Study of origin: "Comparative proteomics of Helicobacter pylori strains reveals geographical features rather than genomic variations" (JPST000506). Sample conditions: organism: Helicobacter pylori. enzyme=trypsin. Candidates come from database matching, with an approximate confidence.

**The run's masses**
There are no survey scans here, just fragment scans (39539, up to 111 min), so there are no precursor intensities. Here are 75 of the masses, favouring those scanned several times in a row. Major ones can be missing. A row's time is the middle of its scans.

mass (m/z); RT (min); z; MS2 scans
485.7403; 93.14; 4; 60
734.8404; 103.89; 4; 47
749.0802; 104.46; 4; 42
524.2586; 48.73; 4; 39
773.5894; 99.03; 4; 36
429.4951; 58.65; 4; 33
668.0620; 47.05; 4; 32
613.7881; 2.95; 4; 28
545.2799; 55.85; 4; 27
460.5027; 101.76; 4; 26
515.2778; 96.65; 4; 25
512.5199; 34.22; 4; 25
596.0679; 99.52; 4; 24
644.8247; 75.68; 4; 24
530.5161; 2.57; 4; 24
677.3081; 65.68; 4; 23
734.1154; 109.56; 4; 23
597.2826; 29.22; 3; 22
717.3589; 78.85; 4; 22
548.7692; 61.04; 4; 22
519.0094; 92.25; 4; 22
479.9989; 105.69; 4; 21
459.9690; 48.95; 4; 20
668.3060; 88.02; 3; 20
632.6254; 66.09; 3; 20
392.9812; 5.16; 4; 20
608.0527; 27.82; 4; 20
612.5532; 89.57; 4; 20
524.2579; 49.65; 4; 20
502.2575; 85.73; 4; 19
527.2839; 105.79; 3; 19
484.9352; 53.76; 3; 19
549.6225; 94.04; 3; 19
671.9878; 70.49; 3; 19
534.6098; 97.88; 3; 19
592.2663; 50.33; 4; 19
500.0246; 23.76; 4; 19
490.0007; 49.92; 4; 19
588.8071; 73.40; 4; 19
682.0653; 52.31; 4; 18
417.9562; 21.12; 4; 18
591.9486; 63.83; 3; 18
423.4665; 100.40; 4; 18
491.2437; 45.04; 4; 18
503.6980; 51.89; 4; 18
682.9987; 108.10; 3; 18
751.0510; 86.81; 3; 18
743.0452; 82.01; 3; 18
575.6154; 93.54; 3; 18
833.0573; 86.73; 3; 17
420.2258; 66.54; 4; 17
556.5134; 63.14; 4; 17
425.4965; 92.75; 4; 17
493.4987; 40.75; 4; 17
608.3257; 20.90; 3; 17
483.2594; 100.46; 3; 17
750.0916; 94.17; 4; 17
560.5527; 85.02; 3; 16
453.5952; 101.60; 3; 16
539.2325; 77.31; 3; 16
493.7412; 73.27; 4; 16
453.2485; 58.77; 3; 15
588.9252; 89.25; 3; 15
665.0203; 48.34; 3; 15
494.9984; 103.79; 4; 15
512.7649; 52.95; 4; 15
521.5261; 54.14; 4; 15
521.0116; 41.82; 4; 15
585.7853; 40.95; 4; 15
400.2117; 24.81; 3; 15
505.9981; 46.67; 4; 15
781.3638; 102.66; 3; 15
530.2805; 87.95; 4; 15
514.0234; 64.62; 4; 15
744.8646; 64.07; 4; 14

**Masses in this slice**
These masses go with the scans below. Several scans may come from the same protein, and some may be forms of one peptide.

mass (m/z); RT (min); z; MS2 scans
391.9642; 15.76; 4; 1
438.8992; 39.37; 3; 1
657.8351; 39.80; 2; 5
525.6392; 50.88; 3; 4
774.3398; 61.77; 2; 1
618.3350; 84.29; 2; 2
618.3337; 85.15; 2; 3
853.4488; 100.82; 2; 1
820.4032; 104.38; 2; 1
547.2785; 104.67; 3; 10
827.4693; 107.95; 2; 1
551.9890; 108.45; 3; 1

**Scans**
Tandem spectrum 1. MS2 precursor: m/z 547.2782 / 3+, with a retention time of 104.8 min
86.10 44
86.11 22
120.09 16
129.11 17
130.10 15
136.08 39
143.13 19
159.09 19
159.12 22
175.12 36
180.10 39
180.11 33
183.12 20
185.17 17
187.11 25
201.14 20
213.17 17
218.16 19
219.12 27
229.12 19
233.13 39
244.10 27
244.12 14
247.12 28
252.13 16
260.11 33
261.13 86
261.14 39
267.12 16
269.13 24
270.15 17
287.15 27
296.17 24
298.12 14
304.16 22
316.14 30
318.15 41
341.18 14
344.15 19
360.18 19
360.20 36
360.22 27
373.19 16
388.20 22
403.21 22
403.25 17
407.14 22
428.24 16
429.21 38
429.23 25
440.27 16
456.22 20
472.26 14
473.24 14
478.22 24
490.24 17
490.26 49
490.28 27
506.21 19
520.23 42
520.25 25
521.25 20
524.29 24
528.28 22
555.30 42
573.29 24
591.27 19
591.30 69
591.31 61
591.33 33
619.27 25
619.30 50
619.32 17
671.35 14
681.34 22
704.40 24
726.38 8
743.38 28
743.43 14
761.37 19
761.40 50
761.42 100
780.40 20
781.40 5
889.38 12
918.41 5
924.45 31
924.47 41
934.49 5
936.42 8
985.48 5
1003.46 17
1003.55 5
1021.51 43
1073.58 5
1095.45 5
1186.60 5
Candidate peptides:
* IM[+15.9949]VC[+57.0215]VPYGLTSVER: near certain, 99%
Labelled peaks:
ion	m/z
y(1)	175.12
a(2)	233.13
b(2)	261.13
y(5)-18^2	287.15
y(5)^2	296.17
y(2)	304.16
int(PYG)	318.15
b(3)	360.20
y(3)	403.25
int(M[+15.9949]VC[+57.0215])	407.14
y(4)-18	472.26
y(4)-17	473.24
y(4)	490.26
int(M[+15.9949]VC[+57.0215]V)	506.21
b(4)	520.23
b(5)-64	555.30
y(5)-18	573.29
a(5)	591.30
y(5)	591.31
b(5)	619.30
int(PYGLTS)	619.32
y(12)-18^2	681.34
y(6)	704.40
y(7)-18	743.38
y(7)	761.42
b(8)-18	918.41
y(8)	924.47
b(8)	936.42
y(9)-18	1003.55
y(9)	1021.51

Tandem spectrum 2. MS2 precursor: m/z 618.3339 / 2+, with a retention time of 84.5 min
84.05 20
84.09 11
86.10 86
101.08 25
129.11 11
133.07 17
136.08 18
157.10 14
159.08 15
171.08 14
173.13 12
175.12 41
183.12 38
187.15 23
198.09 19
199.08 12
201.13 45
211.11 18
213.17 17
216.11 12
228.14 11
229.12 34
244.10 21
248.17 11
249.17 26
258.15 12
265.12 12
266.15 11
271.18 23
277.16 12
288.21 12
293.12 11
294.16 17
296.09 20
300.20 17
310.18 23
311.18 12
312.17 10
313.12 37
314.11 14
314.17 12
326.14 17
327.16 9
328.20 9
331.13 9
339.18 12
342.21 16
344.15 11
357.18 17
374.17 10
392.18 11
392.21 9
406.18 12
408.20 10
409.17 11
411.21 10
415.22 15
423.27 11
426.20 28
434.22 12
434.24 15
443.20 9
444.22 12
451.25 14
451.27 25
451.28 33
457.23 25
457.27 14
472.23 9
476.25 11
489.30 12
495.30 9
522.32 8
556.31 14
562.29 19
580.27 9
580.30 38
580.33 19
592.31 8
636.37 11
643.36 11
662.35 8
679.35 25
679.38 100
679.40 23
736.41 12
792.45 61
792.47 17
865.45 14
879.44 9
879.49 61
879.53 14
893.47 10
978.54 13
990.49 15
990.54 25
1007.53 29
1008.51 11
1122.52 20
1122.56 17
Candidate peptides:
* LDQSIVEYIR: near certain, 99%
Labelled peaks:
ion	m/z
y(1)	175.12
a(2)	201.13
b(2)-18	211.11
b(2)	229.12
y(2)-17	271.18
y(2)	288.21
int(SIV)	300.20
int(DQS-18)	313.12
int(DQS)	331.13
b(3)-18	339.18
b(3)	357.18
int(VEY)	392.18
b(4)-18	426.20
y(3)-17	434.24
b(4)	444.22
y(3)	451.27
y(4)-18	562.29
y(4)	580.30
y(5)-17	662.35
y(5)	679.38
y(6)	792.47
y(7)	879.49
y(8)-17	990.54
y(8)	1007.53
y(9)	1122.56

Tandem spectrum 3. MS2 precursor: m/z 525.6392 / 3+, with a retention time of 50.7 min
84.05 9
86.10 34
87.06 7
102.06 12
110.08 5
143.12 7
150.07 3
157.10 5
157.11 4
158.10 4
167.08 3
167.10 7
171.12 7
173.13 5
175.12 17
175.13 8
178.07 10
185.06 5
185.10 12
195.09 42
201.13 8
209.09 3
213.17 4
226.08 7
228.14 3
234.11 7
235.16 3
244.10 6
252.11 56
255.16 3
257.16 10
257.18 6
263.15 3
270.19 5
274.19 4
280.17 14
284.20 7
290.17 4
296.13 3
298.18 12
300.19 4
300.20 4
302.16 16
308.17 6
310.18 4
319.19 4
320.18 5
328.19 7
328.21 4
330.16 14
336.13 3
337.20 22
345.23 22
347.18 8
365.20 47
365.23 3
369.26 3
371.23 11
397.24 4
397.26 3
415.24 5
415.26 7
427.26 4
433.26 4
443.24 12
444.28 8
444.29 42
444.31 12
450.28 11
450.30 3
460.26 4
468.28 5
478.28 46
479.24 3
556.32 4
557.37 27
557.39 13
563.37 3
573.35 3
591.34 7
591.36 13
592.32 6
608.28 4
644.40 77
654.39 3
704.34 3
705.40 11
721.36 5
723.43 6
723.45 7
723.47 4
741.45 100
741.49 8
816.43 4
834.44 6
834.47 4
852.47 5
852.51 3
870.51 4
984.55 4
Candidate peptides:
* GHGIIINEPSIVAVR: near certain, 99%
Labelled peaks:
ion	m/z
y(1)-17	158.10
int(PS-18)	167.08
a(2)	167.10
y(1)	175.12
int(PS)	185.10
b(2)	195.09
int(NE-18)	226.08
int(IN)	228.14
b(3)-18	234.11
int(NE)	244.10
b(3)	252.11
y(2)-17	257.16
y(2)	274.19
int(GII)	284.20
int(PSI)	298.18
int(SIV)	300.19
int(HGI)	308.17
y(3)-17	328.19
a(4)	337.20
y(3)	345.23
b(4)-18	347.18
b(4)	365.20
y(7)^2	371.23
int(PSIV)	397.24
y(4)-17	427.26
y(4)	444.29
a(5)	450.28
b(5)-18	460.26
int(PSIVA)	468.28
b(5)	478.28
y(5)	557.37
a(6)	563.37
b(6)-18	573.35
b(6)	591.36
y(6)	644.40
b(7)	705.40
y(7)-18	723.45
y(7)	741.45
b(8)-18	816.43
b(8)	834.44
y(8)-18	852.51
y(8)	870.51
y(9)	984.55

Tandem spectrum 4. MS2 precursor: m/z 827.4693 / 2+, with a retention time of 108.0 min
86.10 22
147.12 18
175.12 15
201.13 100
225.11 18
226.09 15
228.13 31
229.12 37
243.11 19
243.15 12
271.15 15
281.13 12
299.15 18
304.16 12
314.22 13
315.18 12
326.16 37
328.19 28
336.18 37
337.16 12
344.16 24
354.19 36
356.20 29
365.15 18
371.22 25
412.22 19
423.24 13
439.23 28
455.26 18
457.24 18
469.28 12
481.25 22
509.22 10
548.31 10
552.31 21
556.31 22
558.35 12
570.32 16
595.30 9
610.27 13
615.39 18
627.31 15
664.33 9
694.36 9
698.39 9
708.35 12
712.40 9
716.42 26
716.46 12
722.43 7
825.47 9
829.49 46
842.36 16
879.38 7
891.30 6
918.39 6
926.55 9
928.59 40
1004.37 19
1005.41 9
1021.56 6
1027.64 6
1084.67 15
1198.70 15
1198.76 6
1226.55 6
Candidate peptides:
* DIVQNGVVLTGGGALIK: near certain, 99%
Labelled peaks:
ion	m/z
a(2)	201.13
b(2)	229.12
int(GGGA)	243.11
b(3)	328.19
b(4)-17	439.23
int(IVQN)	455.26
y(6)	558.35
b(6)-17	610.27
y(7)	615.39
b(6)	627.31
y(8)-18	698.39
b(7)-18	708.35
y(8)	716.42
b(8)	825.47
y(9)	829.49
y(10)	928.59
b(10)-18	1021.56
y(11)	1027.64
y(12)	1084.67
y(13)	1198.70

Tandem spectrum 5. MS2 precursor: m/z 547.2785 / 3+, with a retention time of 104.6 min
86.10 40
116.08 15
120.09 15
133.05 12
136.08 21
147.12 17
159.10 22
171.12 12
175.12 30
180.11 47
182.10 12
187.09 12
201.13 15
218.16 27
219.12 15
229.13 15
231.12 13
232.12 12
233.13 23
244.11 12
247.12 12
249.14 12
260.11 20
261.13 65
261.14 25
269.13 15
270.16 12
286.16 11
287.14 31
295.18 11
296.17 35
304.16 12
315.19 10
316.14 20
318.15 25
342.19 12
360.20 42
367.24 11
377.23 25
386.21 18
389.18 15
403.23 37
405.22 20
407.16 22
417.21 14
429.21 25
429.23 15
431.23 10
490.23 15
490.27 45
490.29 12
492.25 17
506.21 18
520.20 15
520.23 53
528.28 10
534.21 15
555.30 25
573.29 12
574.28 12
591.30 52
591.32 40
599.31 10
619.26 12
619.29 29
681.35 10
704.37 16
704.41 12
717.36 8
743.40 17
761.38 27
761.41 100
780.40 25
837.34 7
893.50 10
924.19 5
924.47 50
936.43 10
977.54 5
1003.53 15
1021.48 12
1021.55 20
Same precursor as scan 1 and at about the same time. Shared peaks include that scan's y(1), y(2), y(4), y(5), y(5)^2, y(6), y(7) and y(8).
Candidate peptides:
* IM[+15.9949]VC[+57.0215]VPYGLTSVER: near certain, 99%
Labelled peaks:
ion	m/z
int(GL)	171.12
y(1)	175.12
int(M[+15.9949]V-28)	219.12
a(2)	233.13
int(M[+15.9949]V)	247.12
int(VC[+57.0215])	260.11
b(2)	261.13
y(2)-18	286.16
y(2)-17	287.14
y(5)^2	296.17
y(2)	304.16
int(PYG)	318.15
b(3)-18	342.19
b(3)	360.20
y(3)-17	386.21
y(3)	403.23
int(TSVE)	417.21
int(PYGL)	431.23
y(4)	490.27
int(M[+15.9949]VC[+57.0215]V)	506.21
b(4)	520.23
b(5)-64	555.30
y(5)-18	573.29
y(5)-17	574.28
y(5)	591.30
b(5)	619.29
y(12)-18^2	681.35
y(6)	704.41
y(7)-18	743.40
y(7)	761.41
y(8)	924.47
b(8)	936.43
y(9)-18	1003.53
y(9)	1021.55

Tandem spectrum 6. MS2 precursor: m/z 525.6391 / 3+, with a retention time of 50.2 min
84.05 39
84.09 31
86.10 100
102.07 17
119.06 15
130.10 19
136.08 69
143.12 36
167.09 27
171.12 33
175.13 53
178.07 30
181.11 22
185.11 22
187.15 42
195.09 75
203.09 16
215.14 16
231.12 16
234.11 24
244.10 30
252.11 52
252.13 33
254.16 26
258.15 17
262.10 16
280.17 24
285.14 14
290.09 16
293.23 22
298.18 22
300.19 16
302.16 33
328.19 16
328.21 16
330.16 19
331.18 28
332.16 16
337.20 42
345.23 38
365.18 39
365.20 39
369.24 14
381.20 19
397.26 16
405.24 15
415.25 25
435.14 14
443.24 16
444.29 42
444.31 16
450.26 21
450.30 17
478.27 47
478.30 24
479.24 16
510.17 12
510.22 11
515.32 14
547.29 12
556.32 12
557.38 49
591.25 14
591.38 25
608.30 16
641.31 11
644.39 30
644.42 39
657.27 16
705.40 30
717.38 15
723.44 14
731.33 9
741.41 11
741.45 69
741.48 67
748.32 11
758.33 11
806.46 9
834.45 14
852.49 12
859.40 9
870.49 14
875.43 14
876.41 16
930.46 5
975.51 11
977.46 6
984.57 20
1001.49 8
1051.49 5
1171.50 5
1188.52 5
The same precursor as scan 3. The peaks in common include scan 3's b(7), b(8), y(3), y(4), y(5), y(6), y(7) and y(9).
Candidate peptides:
* GHGIIINEPSIVAVR: near certain, 99%
Labelled peaks:
ion	m/z
a(2)	167.09
b(2)	195.09
b(3)	252.11
int(PSI-18)	280.17
int(PSI)	298.18
int(SIV)	300.19
y(3)-17	328.19
a(4)	337.20
y(3)	345.23
b(4)	365.20
y(4)	444.29
b(5)	478.27
y(5)	557.38
b(6)	591.38
y(6)	644.42
b(7)	705.40
y(7)-18	723.44
y(7)	741.45
a(8)	806.46
b(8)	834.45
y(8)-18	852.49
y(8)	870.49
y(9)	984.57
b(10)-17	1001.49

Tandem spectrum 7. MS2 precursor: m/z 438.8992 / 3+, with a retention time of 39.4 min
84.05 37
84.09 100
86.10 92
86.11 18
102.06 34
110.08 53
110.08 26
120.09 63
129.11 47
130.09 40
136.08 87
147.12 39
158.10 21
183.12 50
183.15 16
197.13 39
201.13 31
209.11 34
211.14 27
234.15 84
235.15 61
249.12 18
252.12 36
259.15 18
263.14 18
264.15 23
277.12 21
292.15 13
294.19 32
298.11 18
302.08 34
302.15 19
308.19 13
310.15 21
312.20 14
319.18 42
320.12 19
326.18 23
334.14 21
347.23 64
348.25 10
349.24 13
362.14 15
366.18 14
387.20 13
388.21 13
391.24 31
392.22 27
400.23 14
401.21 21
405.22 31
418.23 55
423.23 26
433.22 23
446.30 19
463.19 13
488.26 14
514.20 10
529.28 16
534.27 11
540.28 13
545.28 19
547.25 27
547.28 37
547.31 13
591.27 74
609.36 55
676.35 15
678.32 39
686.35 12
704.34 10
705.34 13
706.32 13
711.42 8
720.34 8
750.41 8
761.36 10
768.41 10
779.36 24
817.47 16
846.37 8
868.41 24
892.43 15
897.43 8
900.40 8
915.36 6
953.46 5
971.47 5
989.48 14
Candidate peptides:
* LDPPITMEVSGR: toss-up, 50%
* LDPPLTMEVSGR: toss-up, 50%
I/L variants: identical fragment masses.
Labelled peaks for the leading candidate:
ion	m/z
a(2)	201.13
y(3)-17	302.15
y(3)	319.18
b(3)	326.18
y(4)-18	400.23
y(4)-17	401.21
b(4)-18	405.22
y(4)	418.23
b(4)	423.23
precursor-17^3	433.22
y(5)-18	529.28
y(5)	547.28
y(6)	678.32
b(7)-18	750.41
y(7)-18	761.36
b(7)	768.41
y(7)	779.36
y(8)	892.43
b(8)	897.43
y(9)-18	971.47
y(9)	989.48

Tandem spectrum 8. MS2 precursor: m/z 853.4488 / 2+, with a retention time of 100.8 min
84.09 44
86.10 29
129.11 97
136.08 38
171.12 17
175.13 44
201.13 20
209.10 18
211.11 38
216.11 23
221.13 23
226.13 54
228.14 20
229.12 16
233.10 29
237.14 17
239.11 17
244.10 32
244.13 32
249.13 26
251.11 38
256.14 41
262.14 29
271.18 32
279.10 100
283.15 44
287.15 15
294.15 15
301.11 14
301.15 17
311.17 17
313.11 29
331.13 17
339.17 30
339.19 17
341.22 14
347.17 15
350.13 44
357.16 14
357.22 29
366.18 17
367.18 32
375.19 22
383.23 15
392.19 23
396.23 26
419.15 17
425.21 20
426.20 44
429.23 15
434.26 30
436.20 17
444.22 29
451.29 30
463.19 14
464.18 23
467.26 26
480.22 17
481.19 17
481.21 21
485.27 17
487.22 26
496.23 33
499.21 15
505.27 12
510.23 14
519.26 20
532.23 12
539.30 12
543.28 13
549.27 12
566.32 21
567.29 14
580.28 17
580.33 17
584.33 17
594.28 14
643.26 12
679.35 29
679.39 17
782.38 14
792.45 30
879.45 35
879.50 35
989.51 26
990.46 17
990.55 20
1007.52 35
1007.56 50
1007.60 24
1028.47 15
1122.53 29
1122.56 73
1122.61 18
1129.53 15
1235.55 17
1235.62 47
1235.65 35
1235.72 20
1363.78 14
Relative to scan 2, the neutral mass is about 470.23 Da heavier. Shared peaks include scan 2's y(5), y(6), y(7) and y(9).
Candidate peptides:
* VAGDKLDQSIVEYIR: near certain, 99%
Labelled peaks:
ion	m/z
b(2)	171.12
b(3)	228.14
y(2)-17	271.18
y(3)-17	434.26
y(3)	451.29
b(10)-18^2	505.27
b(6)-18	566.32
y(4)	580.33
b(6)	584.33
y(5)	679.39
y(6)	792.45
y(7)	879.50
y(8)-18	989.51
y(8)-17	990.55
y(8)	1007.56
y(9)	1122.56
y(10)	1235.65
y(11)	1363.78
Probable co-eluting peptide: YDANITFVSQAAYDK/2 at m/z 853.39, with y(2) 262.14, b(2) 279.10, b(3) 350.13, y(3) 425.21, b(4) 464.18, y(5) 567.29, y(7) 782.38

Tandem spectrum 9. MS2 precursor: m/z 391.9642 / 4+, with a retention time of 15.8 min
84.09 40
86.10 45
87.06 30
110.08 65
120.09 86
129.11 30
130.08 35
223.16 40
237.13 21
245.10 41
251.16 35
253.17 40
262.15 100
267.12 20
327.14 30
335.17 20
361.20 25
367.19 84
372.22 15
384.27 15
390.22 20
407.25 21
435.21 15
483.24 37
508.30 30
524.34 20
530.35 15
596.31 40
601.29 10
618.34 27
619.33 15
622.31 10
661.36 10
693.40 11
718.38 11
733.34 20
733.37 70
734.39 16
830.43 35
Candidate peptides:
* HLRPNDPLNFVDK: near certain, 99%
Labelled peaks:
ion	m/z
y(1)-17	130.08
a(2)	223.16
b(2)	251.16
y(2)	262.15
y(3)	361.20
b(6)^2	367.19
b(3)-17	390.22
b(3)	407.25
y(4)	508.30
b(5)	618.34
y(5)	622.31
y(6)-17	718.38
b(6)	733.37
b(7)	830.43

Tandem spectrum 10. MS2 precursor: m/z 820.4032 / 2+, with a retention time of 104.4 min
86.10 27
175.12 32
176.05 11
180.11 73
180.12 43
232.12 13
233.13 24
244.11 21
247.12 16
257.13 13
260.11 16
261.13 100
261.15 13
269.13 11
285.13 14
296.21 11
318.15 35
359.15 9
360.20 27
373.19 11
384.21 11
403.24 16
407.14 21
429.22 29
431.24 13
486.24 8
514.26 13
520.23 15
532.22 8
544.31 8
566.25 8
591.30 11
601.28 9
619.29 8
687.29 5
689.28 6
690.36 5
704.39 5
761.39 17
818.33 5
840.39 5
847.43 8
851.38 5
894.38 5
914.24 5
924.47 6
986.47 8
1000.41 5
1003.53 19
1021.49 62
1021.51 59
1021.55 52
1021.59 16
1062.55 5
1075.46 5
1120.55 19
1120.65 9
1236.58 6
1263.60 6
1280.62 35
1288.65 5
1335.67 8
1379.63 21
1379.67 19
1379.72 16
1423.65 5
Same neutral mass as scan 1, at another charge and at about the same time. Shared peaks include scan 1's b(3), b(4), b(5), y(1), y(3), y(5), y(6) and y(8).
Candidate peptides:
* IM[+15.9949]VC[+57.0215]VPYGLTSVER: near certain, 99%
Labelled peaks:
ion	m/z
y(1)	175.12
a(2)	233.13
b(2)	261.13
int(PYG)	318.15
b(3)	360.20
y(3)	403.24
int(M[+15.9949]VC[+57.0215])	407.14
int(PYGL)	431.24
b(4)	520.23
y(5)	591.30
b(5)-18	601.28
b(5)	619.29
y(12)^2	690.36
y(6)	704.39
y(7)	761.39
y(8)	924.47
y(9)-18	1003.53
y(9)	1021.55
y(10)	1120.65
y(11)-17	1263.60
y(11)	1280.62
y(12)	1379.72

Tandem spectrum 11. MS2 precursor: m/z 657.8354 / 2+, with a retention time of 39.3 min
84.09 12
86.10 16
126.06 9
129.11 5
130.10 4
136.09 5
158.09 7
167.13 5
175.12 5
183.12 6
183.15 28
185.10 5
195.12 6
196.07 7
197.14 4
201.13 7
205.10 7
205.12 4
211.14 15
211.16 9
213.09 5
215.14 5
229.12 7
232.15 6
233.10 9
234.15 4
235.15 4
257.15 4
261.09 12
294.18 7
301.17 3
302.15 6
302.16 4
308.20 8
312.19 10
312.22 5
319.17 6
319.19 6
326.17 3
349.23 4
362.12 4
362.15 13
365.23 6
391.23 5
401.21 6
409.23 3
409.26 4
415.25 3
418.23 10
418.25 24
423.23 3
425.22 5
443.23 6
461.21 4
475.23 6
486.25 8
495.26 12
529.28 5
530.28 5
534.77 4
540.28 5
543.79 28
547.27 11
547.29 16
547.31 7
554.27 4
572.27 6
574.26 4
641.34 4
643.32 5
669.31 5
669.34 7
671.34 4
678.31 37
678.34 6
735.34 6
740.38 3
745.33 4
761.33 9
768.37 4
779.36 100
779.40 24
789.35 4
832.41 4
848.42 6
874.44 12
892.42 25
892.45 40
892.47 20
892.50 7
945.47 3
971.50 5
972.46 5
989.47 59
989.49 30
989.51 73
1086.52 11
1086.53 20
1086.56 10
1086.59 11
Candidate peptides:
* LDPPITMEVSGR: toss-up, 50%
* LDPPLTMEVSGR: toss-up, 50%
I/L variants: identical fragment masses.
Labelled peaks for the leading candidate:
ion	m/z
y(1)-17	158.09
y(1)	175.12
int(PI-28)	183.15
a(2)	201.13
int(PI)	211.14
int(DP)	213.09
b(2)	229.12
y(2)	232.15
int(ME)	261.09
int(PIT-18)	294.18
y(3)-18	301.17
y(3)-17	302.15
int(PPI)	308.20
int(PIT)	312.19
y(3)	319.17
b(3)	326.17
y(4)-17	401.21
y(4)	418.25
b(4)	423.23
int(PITM)	443.23
int(ITME)	475.23
y(9)-18^2	486.25
y(9)^2	495.26
y(5)-18	529.28
y(5)-17	530.28
y(10)-18^2	534.77
int(PPITM)	540.28
y(10)^2	543.79
y(5)	547.29
int(PITME)	572.27
int(PITMEV)	671.34
y(6)	678.31
y(7)-18	761.33
b(7)	768.37
y(7)	779.36
y(8)-18	874.44
y(8)	892.45
y(9)-18	971.50
y(9)-17	972.46
y(9)	989.51
y(10)	1086.56

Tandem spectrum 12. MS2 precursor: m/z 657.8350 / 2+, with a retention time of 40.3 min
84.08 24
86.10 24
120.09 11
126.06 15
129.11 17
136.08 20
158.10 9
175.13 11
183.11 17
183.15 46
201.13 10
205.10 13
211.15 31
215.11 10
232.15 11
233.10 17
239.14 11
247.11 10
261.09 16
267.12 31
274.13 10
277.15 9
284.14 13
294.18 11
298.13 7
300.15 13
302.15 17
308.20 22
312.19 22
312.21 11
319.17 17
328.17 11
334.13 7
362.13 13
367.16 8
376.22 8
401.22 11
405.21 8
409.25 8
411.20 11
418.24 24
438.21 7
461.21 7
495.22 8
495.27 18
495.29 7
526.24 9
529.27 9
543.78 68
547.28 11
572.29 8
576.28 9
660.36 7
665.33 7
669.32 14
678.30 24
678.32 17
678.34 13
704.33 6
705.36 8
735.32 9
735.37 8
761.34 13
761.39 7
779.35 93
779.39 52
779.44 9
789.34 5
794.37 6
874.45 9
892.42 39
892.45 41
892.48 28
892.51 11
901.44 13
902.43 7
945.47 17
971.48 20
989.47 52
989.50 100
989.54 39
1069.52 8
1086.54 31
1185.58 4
Candidate peptides:
* LDPPITMEVSGR: toss-up, 50%
* LDPPLTMEVSGR: toss-up, 50%
I/L variants: identical fragment masses.
Labelled peaks for the leading candidate:
ion	m/z
y(1)-17	158.10
a(2)	201.13
y(2)-17	215.11
int(PIT-18)	294.18
y(3)-17	302.15
int(PIT)	312.19
y(3)	319.17
int(TME)	362.13
y(4)-17	401.22
b(4)-18	405.21
y(4)	418.24
y(8)-17^2	438.21
y(9)^2	495.27
y(5)-18	529.27
y(10)^2	543.78
y(5)	547.28
int(PPITME)	669.32
y(6)	678.32
y(7)-18	761.34
y(7)	779.35
y(8)-18	874.45
y(8)	892.45
y(9)-18	971.48
y(9)	989.50
y(10)-17	1069.52
y(10)	1086.54

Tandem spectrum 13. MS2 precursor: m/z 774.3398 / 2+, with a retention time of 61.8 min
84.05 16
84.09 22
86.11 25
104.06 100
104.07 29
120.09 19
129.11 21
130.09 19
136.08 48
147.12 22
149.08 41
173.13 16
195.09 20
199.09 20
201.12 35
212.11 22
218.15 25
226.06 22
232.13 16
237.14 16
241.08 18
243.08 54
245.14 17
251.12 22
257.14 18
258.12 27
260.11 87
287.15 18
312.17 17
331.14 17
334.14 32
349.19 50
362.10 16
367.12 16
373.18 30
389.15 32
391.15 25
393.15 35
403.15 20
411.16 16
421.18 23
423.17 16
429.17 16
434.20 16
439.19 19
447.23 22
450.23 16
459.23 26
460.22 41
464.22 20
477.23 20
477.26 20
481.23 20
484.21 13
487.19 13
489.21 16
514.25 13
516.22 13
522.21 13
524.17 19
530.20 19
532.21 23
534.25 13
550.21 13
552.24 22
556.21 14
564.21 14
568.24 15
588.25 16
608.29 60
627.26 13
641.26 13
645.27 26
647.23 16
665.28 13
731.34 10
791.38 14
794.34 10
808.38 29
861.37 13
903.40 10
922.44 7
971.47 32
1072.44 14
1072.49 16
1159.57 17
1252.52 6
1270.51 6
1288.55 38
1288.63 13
Candidate peptides:
* MQESTYSLMQMAK: near certain, 99%
Labelled peaks:
ion	m/z
y(2)-17	201.12
y(2)	218.15
b(2)-17	243.08
b(2)	260.11
int(QMA)	331.14
y(3)	349.19
b(3)	389.15
int(MQM)	391.15
y(4)-18	459.23
y(4)-17	460.22
y(4)	477.23
y(5)	608.29
y(7)-17	791.38
y(7)	808.38
y(8)	971.47
y(9)	1072.49
y(10)	1159.57
y(11)	1288.63

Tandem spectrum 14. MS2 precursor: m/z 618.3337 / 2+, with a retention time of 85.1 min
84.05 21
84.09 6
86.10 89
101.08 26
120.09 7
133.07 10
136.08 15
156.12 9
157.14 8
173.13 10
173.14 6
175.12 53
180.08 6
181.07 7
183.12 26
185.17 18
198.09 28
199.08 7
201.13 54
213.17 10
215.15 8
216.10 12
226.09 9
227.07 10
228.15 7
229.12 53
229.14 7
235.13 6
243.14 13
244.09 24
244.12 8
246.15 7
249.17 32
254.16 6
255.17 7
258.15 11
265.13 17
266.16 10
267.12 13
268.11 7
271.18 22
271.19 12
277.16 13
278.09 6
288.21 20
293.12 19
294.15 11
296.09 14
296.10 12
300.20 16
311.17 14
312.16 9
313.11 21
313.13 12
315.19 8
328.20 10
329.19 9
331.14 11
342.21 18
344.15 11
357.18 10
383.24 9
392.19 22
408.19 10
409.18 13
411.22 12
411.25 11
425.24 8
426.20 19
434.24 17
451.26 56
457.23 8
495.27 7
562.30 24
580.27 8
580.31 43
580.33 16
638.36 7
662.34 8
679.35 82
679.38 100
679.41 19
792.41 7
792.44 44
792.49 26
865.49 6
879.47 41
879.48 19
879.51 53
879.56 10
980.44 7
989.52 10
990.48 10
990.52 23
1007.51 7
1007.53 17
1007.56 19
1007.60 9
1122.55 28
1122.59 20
The same precursor as scan 2. Shared peaks include that scan's b(2), b(3), y(1), y(2), y(3), y(4), y(5) and y(7).
Candidate peptides:
* LDQSIVEYIR: near certain, 99%
Labelled peaks:
ion	m/z
y(1)	175.12
a(2)	201.13
b(2)	229.12
y(2)-17	271.18
y(2)	288.21
int(SIV)	300.20
a(3)	329.19
b(3)	357.18
int(VEY)	392.19
b(4)-18	426.20
y(3)-17	434.24
y(3)	451.26
y(8)-18^2	495.27
y(4)-18	562.30
y(4)	580.31
b(6)-18	638.36
y(5)-17	662.34
y(5)	679.38
y(6)	792.44
y(7)	879.48
y(8)-18	989.52
y(8)-17	990.52
y(8)	1007.56
y(9)	1122.59

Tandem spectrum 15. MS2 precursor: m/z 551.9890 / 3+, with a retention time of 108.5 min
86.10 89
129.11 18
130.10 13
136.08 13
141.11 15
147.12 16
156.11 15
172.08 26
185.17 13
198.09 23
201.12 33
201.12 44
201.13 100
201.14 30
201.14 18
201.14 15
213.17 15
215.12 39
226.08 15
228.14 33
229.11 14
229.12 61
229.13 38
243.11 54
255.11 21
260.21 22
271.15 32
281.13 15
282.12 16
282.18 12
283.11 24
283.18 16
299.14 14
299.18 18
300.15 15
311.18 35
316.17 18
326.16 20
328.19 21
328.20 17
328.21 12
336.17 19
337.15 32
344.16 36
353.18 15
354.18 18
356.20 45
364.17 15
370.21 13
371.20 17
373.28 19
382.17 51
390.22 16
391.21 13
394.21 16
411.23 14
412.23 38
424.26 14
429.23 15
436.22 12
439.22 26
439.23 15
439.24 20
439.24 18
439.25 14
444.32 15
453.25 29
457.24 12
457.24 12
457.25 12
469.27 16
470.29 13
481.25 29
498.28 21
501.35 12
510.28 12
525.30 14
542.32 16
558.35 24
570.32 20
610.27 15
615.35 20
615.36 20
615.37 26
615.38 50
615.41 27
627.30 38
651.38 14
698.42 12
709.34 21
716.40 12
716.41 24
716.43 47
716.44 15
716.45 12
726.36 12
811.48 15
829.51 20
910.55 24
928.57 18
Same neutral mass as scan 4, at another charge. Shared peaks include scan 4's b(2), b(3), b(6), y(6), y(7) and y(8).
Candidate peptides:
* DIVQNGVVLTGGGALIK: near certain, 99%
Labelled peaks:
ion	m/z
y(1)	147.12
a(2)	201.12
b(2)	229.12
int(GGGA)	243.11
b(3)	328.19
int(NGVV)	370.21
y(3)	373.28
b(4)-17	439.22
y(4)	444.32
y(5)	501.35
y(6)	558.35
b(6)-17	610.27
y(7)	615.38
b(6)	627.30
y(8)-18	698.42
b(7)-17	709.34
y(8)	716.43
b(7)	726.36
y(9)-18	811.48
y(9)	829.51
y(10)-18	910.55
y(10)	928.57

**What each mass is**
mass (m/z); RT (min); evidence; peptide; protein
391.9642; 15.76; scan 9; HLRPNDPLNFVDK; accD
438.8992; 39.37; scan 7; LDPPITMEVSGR (I or L uncertain); mreB
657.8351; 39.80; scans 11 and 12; LDPPITMEVSGR (I or L uncertain); mreB
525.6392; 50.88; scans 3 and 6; GHGIIINEPSIVAVR; a variant or close relative of mreB
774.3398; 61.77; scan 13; MQESTYSLMQMAK; accD
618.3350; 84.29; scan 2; LDQSIVEYIR; mreB
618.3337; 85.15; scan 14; LDQSIVEYIR; mreB
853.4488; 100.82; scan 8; VAGDKLDQSIVEYIR; mreB
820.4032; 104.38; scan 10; IM[+15.9949]VC[+57.0215]VPYGLTSVER; mreB
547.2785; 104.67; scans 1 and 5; IM[+15.9949]VC[+57.0215]VPYGLTSVER; mreB
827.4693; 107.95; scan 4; DIVQNGVVLTGGGALIK; mreB
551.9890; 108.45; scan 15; DIVQNGVVLTGGGALIK; mreB

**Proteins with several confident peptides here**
- Scans 1, 2, 3, 4, 5, 6, 7, 8, 10, 11, 12, 14 and 15: 6 peptides of Cell shape-determining protein MreB (mreB, A0A2A6WC03) or of its close relatives.
- Scans 9 and 13: 2 peptides of Acetyl-coenzyme A carboxylase carboxyl transferase subunit beta (accD, A0ABD6QZ37). These scans cover residues 80-92 and 171-183 of its 289 residues.